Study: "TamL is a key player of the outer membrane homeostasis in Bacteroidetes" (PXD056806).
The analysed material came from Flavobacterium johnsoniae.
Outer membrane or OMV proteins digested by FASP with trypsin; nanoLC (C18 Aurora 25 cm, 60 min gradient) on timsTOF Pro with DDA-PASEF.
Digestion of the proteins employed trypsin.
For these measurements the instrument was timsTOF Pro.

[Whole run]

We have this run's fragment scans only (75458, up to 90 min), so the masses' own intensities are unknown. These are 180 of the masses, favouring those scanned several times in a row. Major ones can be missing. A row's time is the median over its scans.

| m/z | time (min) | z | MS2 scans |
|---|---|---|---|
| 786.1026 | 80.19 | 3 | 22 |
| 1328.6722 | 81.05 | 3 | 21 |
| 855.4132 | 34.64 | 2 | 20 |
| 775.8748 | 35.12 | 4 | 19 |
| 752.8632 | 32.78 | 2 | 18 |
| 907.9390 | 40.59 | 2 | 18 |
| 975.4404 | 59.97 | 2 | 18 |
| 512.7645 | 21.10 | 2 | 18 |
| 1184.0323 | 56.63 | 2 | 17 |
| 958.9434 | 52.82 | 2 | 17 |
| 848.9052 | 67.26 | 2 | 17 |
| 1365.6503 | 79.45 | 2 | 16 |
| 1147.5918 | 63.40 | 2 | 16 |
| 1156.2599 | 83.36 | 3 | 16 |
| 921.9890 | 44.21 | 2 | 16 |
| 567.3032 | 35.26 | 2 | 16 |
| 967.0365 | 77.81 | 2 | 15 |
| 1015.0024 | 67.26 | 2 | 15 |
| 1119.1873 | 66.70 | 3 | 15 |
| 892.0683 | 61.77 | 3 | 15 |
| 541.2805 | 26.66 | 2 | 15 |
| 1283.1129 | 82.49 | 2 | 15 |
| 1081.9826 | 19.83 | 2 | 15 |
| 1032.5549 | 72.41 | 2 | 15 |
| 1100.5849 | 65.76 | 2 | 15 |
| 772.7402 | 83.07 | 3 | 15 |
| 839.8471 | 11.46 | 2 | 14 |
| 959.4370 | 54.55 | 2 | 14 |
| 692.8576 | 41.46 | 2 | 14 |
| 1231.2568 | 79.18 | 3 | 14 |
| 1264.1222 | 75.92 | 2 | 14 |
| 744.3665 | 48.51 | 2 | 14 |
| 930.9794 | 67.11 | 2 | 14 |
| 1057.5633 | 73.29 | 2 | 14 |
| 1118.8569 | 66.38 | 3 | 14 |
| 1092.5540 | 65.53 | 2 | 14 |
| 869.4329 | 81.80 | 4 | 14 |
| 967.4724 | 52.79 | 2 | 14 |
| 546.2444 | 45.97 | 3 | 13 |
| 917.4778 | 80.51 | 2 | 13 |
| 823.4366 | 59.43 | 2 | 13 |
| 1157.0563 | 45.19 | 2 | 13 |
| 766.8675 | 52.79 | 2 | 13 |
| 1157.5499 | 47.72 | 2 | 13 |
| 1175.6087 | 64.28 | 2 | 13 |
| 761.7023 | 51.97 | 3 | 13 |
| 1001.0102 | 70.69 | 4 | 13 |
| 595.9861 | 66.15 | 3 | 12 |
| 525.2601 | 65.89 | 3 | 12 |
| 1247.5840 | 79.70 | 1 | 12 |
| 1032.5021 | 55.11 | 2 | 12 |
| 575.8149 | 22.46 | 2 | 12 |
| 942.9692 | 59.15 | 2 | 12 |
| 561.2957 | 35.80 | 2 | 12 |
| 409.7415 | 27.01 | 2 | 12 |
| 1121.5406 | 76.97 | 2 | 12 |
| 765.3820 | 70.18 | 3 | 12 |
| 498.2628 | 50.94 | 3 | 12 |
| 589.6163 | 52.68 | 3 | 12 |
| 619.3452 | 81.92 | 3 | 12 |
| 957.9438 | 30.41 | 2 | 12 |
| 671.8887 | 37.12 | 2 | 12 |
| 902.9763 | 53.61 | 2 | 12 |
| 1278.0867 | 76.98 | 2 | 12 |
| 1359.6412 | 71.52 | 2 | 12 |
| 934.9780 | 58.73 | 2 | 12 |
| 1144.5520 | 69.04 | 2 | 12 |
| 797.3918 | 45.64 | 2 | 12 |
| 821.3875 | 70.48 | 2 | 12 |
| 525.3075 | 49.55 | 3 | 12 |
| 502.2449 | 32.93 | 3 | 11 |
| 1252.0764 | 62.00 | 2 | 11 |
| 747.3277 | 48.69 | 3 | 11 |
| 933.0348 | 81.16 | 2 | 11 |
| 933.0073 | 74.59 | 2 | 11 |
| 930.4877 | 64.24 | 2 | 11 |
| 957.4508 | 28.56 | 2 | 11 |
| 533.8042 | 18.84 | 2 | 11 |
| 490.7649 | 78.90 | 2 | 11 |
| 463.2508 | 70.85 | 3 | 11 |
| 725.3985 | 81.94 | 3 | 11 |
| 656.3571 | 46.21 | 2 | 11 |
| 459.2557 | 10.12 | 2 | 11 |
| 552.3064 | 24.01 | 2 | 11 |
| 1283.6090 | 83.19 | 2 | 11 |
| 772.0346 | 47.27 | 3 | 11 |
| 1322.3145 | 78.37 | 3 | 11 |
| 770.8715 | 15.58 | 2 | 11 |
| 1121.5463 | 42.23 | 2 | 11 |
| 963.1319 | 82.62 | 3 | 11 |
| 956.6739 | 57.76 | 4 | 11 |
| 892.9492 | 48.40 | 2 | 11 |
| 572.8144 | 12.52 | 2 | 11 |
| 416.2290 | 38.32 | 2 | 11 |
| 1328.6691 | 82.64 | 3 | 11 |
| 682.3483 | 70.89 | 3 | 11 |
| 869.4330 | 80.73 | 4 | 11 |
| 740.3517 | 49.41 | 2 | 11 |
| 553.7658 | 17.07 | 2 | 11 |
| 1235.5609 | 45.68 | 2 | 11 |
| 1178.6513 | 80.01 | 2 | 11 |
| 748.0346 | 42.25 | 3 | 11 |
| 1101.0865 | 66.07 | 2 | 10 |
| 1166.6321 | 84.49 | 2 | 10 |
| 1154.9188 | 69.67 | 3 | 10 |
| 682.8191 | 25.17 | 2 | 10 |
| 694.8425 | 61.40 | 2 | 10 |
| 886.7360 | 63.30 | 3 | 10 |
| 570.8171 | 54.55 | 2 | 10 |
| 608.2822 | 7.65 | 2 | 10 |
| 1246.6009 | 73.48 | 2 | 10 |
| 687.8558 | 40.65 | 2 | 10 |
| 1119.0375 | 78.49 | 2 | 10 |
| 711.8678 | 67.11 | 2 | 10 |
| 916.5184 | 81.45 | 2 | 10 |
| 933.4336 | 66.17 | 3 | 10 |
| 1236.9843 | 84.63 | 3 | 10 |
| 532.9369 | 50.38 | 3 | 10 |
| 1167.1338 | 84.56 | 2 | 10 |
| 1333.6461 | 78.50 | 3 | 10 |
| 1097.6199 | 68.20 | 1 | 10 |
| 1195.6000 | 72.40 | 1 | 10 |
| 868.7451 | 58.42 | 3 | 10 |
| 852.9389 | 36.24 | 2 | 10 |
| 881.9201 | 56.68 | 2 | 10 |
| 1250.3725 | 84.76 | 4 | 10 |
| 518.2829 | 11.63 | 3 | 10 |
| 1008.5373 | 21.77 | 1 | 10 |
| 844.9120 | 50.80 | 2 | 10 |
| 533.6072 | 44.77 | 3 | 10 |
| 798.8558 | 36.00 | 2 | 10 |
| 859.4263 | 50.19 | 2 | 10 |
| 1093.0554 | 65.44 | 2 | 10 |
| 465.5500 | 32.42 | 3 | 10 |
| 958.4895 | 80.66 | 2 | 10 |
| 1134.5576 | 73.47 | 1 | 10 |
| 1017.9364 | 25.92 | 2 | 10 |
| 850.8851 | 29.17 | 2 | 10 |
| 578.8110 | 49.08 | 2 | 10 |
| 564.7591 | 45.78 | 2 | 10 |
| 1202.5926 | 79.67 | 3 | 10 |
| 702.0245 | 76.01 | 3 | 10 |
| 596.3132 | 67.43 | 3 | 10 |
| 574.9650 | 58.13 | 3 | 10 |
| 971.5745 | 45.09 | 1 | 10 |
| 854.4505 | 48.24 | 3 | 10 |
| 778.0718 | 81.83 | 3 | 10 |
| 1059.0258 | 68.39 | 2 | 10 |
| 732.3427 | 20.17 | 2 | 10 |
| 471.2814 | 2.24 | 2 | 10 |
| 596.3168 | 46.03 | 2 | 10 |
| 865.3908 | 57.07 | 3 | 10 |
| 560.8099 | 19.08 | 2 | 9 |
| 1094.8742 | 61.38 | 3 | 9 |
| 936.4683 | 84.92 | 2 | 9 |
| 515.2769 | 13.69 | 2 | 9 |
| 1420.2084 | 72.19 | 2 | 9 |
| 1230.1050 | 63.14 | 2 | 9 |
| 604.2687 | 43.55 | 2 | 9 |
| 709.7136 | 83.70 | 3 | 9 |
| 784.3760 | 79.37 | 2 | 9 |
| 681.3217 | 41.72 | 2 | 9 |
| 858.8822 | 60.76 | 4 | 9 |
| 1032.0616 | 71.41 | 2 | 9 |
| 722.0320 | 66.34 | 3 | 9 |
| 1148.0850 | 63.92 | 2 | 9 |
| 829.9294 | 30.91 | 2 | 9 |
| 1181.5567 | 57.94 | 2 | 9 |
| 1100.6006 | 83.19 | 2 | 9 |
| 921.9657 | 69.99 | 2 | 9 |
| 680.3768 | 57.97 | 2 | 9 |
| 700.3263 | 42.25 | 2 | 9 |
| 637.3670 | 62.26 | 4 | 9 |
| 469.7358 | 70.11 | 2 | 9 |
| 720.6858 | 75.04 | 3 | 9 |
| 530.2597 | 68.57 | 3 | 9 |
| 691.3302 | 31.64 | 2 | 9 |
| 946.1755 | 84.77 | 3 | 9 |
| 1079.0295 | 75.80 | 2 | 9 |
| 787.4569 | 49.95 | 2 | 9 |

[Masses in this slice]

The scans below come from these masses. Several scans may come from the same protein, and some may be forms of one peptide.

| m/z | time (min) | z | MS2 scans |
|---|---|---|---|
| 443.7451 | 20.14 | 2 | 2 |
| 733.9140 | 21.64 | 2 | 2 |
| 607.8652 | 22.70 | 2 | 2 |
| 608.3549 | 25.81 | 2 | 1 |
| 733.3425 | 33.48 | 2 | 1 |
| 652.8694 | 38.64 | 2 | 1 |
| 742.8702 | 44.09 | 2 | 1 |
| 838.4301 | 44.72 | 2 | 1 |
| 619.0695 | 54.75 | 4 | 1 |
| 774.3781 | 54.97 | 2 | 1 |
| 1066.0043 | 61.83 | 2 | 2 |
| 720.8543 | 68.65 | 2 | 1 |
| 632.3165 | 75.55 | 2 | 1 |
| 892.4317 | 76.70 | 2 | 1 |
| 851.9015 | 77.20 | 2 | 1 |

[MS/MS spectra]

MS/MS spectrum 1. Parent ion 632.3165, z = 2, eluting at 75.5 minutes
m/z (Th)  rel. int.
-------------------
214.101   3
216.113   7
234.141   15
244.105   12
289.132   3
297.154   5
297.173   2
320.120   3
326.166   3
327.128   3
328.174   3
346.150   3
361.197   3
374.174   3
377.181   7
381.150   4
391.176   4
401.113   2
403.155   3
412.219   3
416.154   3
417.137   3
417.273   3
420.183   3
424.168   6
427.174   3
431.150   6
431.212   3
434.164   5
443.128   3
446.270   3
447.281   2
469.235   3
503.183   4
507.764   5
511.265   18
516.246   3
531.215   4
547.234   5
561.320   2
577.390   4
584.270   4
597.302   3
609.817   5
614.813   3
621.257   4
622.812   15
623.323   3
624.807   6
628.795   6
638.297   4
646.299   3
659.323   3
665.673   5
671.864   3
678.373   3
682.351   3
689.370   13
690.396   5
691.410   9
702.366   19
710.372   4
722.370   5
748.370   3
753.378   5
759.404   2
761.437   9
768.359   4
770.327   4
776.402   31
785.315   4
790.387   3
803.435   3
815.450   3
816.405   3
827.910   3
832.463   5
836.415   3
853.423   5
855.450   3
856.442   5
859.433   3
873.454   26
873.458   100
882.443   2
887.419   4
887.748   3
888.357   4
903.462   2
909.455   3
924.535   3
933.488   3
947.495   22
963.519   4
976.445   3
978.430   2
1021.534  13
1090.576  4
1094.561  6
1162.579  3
Explained peaks:
  361.197 y2
  561.320 y4
  689.370 y6
  776.402 y7
  873.458 y8
  244.105 b2
  391.176 b3
  816.405 b8
  855.450 y8-H2O
  856.442 y8-NH3
  216.113 a2
Candidate: GWFPSGALSWR
Posterior probability: 99%

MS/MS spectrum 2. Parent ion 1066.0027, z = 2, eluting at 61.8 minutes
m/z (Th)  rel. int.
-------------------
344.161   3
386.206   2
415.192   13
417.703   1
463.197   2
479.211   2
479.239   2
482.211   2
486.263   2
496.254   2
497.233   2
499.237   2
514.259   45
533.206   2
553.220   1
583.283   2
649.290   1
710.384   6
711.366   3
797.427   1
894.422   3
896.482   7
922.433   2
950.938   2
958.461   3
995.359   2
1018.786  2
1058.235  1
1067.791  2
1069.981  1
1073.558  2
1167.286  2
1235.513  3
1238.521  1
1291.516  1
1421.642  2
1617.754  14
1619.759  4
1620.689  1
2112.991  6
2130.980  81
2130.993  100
Explained peaks:
  649.290 y5
  1235.513 y11
  1421.642 y13
  1617.754 y15
  894.422 y17++
  958.461 y18++
  344.161 b3
  415.192 b4
  514.259 b5
  710.384 b7
  797.427 b8
  896.482 b9
  533.206 y4-NH3
  496.254 b5-H2O
  497.233 b5-NH3
  2130.993 precursor
Candidate: SQQAVPVSVN[+0.9840]GGDEIVEMDR
Posterior probability: 75%
Could also be: none of these (confidence 25%)

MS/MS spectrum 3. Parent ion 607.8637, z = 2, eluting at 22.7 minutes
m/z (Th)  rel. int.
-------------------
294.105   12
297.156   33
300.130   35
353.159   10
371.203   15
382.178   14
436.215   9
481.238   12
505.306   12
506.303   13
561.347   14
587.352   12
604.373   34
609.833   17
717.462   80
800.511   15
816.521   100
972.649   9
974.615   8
Explained peaks:
  505.306 y4
  604.373 y5
  717.462 y6
  816.521 y7
  300.130 b4
  587.352 y5-NH3
  382.178 b5-NH3
  481.238 b6-NH3
Candidate: GANGVVIVTTKR
Posterior probability: 90%

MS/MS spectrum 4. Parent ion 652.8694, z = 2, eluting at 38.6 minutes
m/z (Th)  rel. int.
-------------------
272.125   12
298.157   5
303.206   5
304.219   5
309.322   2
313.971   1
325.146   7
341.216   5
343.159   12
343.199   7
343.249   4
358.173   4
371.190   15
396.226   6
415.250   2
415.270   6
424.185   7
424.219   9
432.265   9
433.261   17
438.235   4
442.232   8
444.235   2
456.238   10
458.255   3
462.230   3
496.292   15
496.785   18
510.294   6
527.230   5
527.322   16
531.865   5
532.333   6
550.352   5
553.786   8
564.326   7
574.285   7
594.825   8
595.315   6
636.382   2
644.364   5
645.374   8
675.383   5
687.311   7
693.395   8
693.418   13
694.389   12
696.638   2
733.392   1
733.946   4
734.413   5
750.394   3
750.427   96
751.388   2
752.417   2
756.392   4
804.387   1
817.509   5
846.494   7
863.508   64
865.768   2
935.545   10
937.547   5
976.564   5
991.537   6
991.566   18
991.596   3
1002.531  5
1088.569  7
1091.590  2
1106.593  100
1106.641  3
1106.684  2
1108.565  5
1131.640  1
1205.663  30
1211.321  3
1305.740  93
Explained peaks:
  636.382 y5
  693.395 y6
  750.427 y7
  863.508 y8
  432.265 y8++
  991.566 y10
  496.292 y10++
  1106.593 y11
  1205.663 y12
  371.190 b4
  442.232 b5
  756.392 b9
  1002.531 b11
  532.333 y4-NH3
  675.383 y6-H2O
  733.392 y7-NH3
  846.494 y8-NH3
  1088.569 y11-H2O
  594.825 y12-NH3++
  424.219 b5-H2O
  343.199 a4
  644.364 precursor-NH3++
  272.125 int(VDG)
  343.159 int(VDGA)
Candidate: VVDGALGGSFVKR
Posterior probability: 99%

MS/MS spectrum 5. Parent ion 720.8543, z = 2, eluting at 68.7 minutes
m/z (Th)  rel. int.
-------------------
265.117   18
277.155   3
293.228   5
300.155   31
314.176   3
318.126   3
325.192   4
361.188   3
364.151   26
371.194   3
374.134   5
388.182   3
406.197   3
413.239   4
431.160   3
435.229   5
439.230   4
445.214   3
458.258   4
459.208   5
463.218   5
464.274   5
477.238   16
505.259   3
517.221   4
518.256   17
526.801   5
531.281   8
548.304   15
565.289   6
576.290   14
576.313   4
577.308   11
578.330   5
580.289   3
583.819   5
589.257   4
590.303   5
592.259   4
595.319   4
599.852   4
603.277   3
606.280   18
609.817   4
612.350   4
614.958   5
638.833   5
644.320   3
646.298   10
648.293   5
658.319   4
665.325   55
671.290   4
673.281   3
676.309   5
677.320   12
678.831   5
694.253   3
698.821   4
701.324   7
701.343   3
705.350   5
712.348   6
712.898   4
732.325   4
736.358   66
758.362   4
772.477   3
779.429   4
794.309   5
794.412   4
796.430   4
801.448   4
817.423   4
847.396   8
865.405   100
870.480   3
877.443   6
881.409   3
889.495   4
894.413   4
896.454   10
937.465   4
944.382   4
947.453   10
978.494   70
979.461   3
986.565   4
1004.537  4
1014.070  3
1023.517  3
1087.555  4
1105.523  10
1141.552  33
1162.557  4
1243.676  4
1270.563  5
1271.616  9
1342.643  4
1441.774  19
Explained peaks:
  518.256 y4
  665.325 y5
  736.358 y6
  865.405 y7
  978.494 y8
  1141.552 y9
  300.155 b3
  463.218 b4
  705.350 b6
  648.293 y5-NH3
  847.396 y7-H2O
  445.214 b4-H2O
  712.348 precursor-NH3++
  277.155 int(YL)
  364.151 int(AEY)
  406.197 int(EYL)
  477.238 int(AEYL)
Candidate: VAEYLEAFDVER
Posterior probability: 99%

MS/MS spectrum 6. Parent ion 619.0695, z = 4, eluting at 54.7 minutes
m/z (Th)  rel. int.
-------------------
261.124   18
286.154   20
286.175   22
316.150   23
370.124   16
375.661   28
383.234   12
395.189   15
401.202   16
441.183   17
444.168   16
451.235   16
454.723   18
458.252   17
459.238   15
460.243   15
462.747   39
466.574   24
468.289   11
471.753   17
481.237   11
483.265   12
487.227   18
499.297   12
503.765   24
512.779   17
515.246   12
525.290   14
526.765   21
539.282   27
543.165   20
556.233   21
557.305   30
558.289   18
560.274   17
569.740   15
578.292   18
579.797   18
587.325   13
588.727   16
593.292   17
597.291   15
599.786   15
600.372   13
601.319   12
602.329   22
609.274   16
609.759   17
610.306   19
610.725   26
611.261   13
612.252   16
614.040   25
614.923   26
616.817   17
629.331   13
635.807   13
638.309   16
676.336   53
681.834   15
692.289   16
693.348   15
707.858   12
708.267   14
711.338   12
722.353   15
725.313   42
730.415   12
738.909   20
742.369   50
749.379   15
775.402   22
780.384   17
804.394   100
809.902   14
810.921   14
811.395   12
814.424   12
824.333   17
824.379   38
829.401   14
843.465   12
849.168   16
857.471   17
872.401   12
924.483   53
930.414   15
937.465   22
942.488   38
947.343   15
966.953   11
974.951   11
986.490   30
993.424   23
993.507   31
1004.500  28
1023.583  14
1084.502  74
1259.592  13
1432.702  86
Explained peaks:
  676.336 y7
  804.394 y8
  459.238 y9++
  1004.500 y10
  560.274 y11++
  616.817 y12++
  1432.702 y14
  809.902 y16++
  749.379 y22+++
  742.369 b7
  942.488 b9
  471.753 b9++
  986.490 y10-H2O
  707.858 y14-H2O++
  539.282 b5-NH3
  924.483 b9-H2O
  462.747 b9-H2O++
  316.150 int(LDS)
Candidate: NIAKEEGISVAELDSIQGSGKDGR
Posterior probability: 90%

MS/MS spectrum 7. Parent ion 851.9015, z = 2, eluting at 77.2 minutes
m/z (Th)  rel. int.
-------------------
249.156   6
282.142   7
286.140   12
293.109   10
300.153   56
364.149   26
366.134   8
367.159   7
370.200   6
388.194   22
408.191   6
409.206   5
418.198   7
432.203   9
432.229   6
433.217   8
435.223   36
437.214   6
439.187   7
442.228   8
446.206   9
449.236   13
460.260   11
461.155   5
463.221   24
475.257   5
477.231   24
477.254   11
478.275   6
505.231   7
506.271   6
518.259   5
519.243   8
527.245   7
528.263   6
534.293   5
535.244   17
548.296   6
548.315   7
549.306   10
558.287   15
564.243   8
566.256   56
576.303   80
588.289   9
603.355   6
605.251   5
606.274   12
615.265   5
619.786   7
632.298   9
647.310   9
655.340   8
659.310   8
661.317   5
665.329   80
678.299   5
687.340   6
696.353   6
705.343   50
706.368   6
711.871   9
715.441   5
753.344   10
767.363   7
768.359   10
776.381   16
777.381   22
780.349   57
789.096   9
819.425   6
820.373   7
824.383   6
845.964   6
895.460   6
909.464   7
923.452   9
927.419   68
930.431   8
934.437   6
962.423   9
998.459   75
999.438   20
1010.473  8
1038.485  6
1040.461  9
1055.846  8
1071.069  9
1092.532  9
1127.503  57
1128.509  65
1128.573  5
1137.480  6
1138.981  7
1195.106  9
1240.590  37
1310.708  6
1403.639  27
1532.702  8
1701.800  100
Against scan 5, this peptide measures about 262.09 Da heavier. The peaks in common include scan 5's b3, b4 and b6. Shifted by that mass: scan 5's y4 to 780.349 (y6 here), y5 to 927.419 (y7 here), y6 to 998.459 (y8 here), y7 to 1127.503 (y9 here), y8 to 1240.590 (y10 here).
Explained peaks:
  437.214 y3
  566.256 y4
  665.329 y5
  780.349 y6
  927.419 y7
  998.459 y8
  1127.503 y9
  564.243 y9++
  1240.590 y10
  1403.639 y11
  1532.702 y12
  300.153 b3
  463.221 b4
  576.303 b5
  705.343 b6
  776.381 b7
  923.452 b8
  1038.485 b9
  647.310 y5-H2O
  282.142 b3-H2O
  558.287 b5-H2O
  687.340 b6-H2O
  435.223 a4
  895.460 a8
  364.149 int(AEY)
  477.231 int(AEYL)
  1128.509 y9 isotope
Candidate: VAEYLEAFDVERDF
Posterior probability: 99%

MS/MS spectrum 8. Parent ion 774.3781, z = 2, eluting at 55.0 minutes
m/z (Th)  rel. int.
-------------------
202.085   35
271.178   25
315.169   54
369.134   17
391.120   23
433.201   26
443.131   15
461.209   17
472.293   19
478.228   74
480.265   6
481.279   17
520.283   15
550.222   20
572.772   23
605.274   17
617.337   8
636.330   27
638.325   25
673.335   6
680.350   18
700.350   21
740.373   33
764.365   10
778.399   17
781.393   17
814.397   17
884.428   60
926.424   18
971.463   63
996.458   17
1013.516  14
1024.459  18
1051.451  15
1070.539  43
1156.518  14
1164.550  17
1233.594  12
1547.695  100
Explained peaks:
  884.428 y7
  971.463 y8
  1070.539 y9
  1233.594 y10
  202.085 b2
  315.169 b3
  478.228 b4
  461.209 b4-NH3
Candidate: SNIYVSANYFNQK
Posterior probability: 90%

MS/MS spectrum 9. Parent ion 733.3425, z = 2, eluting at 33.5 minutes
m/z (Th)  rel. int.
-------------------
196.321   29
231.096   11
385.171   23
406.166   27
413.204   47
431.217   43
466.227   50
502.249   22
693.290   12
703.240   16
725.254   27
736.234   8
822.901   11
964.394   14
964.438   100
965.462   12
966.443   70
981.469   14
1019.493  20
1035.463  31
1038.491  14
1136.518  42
Explained peaks:
  964.438 y9
  1035.463 y10
  1136.518 y11
  231.096 b2
  431.217 b4
  502.249 b5
  413.204 b4-H2O
Candidate: ETVTAPQDFAGSDK
Posterior probability: 90%

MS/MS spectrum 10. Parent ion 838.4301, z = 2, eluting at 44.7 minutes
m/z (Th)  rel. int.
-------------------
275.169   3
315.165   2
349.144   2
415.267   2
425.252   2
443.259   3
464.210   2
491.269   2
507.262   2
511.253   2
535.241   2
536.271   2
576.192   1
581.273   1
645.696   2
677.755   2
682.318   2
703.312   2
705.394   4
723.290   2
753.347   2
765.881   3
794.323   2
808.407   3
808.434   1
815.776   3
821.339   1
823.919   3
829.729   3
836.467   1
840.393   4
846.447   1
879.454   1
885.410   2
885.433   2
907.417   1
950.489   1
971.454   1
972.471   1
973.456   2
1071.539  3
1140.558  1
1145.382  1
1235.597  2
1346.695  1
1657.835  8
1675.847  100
Explained peaks:
  275.169 y2
  971.454 y8
  1346.695 y11
  443.259 b4
  705.394 b6
  1140.558 b10
  682.318 y5-NH3
  425.252 b4-H2O
  846.447 b8-NH3
  415.267 a4
  1675.847 precursor
Candidate: KSNIYVSANYFNQK
Posterior probability: 90%

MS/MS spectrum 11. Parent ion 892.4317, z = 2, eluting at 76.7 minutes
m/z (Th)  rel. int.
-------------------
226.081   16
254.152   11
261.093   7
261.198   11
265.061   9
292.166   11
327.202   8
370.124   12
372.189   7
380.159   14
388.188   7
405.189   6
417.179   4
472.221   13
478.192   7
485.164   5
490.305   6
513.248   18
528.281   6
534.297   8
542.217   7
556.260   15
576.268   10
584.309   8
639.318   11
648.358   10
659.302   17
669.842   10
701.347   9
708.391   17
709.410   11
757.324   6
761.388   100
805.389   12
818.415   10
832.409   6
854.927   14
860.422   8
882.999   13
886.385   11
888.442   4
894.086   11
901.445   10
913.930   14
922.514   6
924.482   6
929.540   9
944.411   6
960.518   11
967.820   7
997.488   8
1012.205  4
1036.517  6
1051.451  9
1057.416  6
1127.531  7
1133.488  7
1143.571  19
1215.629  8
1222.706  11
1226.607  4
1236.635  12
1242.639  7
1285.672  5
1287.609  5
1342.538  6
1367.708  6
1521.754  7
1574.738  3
Explained peaks:
  708.391 y6
  1236.635 y11
  1367.708 y12
  1521.754 y14
  761.388 y14++
  417.179 b4
  1133.488 b11
  757.324 b7-H2O
  944.411 b9-NH3
  513.248 int(PGMNI)
Candidate: DFPGMNISVDGDYIIK
Posterior probability: 90%

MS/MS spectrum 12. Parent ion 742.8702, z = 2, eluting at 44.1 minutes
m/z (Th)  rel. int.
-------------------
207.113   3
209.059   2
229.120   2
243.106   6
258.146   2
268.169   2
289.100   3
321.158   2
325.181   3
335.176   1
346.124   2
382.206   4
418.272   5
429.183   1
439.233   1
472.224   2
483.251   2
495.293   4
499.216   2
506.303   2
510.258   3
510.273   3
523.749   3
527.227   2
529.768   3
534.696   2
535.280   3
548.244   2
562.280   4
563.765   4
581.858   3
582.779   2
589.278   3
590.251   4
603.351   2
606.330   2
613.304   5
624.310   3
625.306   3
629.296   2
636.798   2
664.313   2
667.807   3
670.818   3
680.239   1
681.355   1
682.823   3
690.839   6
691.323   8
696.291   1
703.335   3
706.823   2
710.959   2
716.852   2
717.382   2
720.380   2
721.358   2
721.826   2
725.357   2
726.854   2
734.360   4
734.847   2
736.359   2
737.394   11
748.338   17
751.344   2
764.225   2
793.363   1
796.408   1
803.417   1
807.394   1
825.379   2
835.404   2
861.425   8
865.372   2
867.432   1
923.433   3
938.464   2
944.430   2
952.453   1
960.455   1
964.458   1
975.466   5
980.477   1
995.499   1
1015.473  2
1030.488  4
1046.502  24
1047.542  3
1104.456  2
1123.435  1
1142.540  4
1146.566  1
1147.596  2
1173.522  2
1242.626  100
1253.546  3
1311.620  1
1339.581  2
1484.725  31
Explained peaks:
  562.280 y5
  691.323 y6
  748.338 y7
  861.425 y8
  975.466 y9
  1046.502 y10
  523.749 y10++
  1242.626 y12
  243.106 b2
  439.233 b4
  510.273 b5
  624.310 b6
  737.394 b7
  613.304 y12-NH3++
  720.380 b7-NH3
  734.360 precursor-NH3++
  1484.725 precursor
  382.206 int(PVAN)
  495.293 int(PVANI)
Candidate: NQPVANIGEAMQGR
Posterior probability: 99%

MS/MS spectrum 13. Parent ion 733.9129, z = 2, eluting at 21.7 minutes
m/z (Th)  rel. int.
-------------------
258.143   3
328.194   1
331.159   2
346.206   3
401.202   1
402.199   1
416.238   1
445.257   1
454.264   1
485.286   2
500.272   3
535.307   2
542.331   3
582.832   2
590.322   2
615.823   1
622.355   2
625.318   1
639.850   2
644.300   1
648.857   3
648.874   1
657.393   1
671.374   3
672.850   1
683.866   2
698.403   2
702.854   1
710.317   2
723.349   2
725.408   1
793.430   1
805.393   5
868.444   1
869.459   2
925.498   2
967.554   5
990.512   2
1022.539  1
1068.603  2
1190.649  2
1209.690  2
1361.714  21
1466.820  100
Explained peaks:
  346.206 y3
  542.331 y5
  671.374 y6
  967.554 y9
  1068.603 y10
  648.857 y12++
  698.403 y13++
  500.272 b5
  725.408 b7
  925.498 b9
  1022.539 b10
  258.143 y2-NH3
  590.322 y11-H2O++
  639.850 y12-H2O++
  1466.820 precursor
Candidate: AVVETPKAEPVAQK
Posterior probability: 99%

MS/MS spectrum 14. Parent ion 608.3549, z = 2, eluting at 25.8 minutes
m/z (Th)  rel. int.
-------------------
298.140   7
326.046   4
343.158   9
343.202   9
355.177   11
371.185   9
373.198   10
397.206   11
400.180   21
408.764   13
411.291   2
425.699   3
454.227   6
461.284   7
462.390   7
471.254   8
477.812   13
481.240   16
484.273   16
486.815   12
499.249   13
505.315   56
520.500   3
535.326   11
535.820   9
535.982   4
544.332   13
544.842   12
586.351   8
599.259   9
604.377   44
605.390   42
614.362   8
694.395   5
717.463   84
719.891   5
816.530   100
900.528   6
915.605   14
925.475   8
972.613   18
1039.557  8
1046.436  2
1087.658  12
Compared with scan 3, this peptide measures about 0.98 Da heavier. Recurring here: scan 3's y4, y5, y6 and y7.
Explained peaks:
  505.315 y4
  604.377 y5
  717.463 y6
  816.530 y7
  408.764 y7++
  915.605 y8
  972.613 y9
  486.815 y9++
  1087.658 y10
  544.332 y10++
  400.180 b5
  499.249 b6
  477.812 y9-H2O++
  535.326 y10-H2O++
  535.820 y10-NH3++
  481.240 b6-H2O
  471.254 a6
Candidate: GAN[+0.9840]GVVIVTTKR
Posterior probability: 99%

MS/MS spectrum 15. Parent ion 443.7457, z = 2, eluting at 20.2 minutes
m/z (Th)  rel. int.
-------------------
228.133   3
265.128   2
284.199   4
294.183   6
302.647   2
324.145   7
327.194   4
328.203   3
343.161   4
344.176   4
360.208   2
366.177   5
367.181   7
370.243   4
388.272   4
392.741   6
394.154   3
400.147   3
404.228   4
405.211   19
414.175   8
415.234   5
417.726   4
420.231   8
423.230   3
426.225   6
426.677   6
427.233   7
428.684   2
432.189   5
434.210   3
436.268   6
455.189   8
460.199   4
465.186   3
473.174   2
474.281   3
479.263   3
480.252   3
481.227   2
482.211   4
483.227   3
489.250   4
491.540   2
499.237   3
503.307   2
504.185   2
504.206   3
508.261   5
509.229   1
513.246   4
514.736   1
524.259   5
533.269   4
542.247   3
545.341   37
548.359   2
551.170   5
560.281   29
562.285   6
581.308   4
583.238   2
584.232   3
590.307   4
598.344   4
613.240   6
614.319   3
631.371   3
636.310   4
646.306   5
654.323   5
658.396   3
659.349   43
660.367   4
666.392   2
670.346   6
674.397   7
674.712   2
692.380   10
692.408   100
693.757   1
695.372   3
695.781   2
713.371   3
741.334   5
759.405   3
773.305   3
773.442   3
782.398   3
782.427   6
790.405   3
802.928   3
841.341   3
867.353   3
Explained peaks:
  294.183 y2
  560.281 y4
  659.349 y5
  228.133 b2
  405.211 y3-H2O
Candidate: NLVHEFK
Posterior probability: 85%
Could also be: none of these (confidence 15%)

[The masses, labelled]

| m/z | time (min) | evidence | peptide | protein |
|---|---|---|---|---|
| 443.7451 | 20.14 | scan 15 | NLVHEFK | TonB-linked outer membrane protein, SusC/RagA family (A0A1M5W982) |
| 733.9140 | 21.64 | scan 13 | AVVETPKAEPVAQK | Dihydrolipoamide acetyltransferase component of pyruvate dehydrogenase complex (A5F9X8) |
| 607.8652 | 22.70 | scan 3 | GANGVVIVTTKR | TonB-linked outer membrane protein, SusC/RagA family (A0A1M5W982) |
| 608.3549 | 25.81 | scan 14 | GAN[+0.9840]GVVIVTTKR | TonB-linked outer membrane protein, SusC/RagA family (A0A1M5W982) |
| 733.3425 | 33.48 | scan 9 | ETVTAPQDFAGSDK | Dihydrolipoamide acetyltransferase component of pyruvate dehydrogenase complex (A5F9X8) |
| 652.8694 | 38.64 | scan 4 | VVDGALGGSFVKR | Dihydrolipoamide acetyltransferase component of pyruvate dehydrogenase complex (A5F9X8) |
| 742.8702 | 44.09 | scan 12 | NQPVANIGEAMQGR | TonB-linked outer membrane protein, SusC/RagA family (A0A1M5W982) |
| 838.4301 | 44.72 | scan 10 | KSNIYVSANYFNQK | TonB-linked outer membrane protein, SusC/RagA family (A0A1M5W982) |
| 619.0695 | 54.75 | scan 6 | NIAKEEGISVAELDSIQGSGKDGR | Dihydrolipoamide acetyltransferase component of pyruvate dehydrogenase complex (A5F9X8) |
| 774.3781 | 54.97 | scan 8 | SNIYVSANYFNQK | TonB-linked outer membrane protein, SusC/RagA family (A0A1M5W982) |
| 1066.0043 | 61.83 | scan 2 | SQQAVPVSVN[+0.9840]GGDEIVEMDR (uncertain) | Dihydrolipoamide acetyltransferase component of pyruvate dehydrogenase complex (A5F9X8), if the peptide is right |
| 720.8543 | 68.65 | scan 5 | VAEYLEAFDVER | Dihydrolipoamide acetyltransferase component of pyruvate dehydrogenase complex (A5F9X8) |
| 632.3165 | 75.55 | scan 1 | GWFPSGALSWR | TonB-linked outer membrane protein, SusC/RagA family (A0A1M5W982) |
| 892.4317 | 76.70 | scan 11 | DFPGMNISVDGDYIIK | Dihydrolipoamide acetyltransferase component of pyruvate dehydrogenase complex (A5F9X8) |
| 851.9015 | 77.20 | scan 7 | VAEYLEAFDVERDF | Dihydrolipoamide acetyltransferase component of pyruvate dehydrogenase complex (A5F9X8) |

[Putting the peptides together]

- Scans 1, 3, 8, 10, 12, 14 and 15: 6 peptides of TonB-linked outer membrane protein, SusC/RagA family (SAMN05444388_1266, A0A1M5W982). These scans cover residues 157-170, 241-252, 338-351, 607-617 and 754-760 of its 1023 residues.
- Scans 4, 5, 6, 7, 9, 11 and 13: 7 peptides of Dihydrolipoamide acetyltransferase component of pyruvate dehydrogenase complex (Fjoh_4988, A5F9X8). These scans cover residues 111-124, 132-155, 192-205, 290-305 and 425-451 of its 451 residues. Scan 2 may belong here too.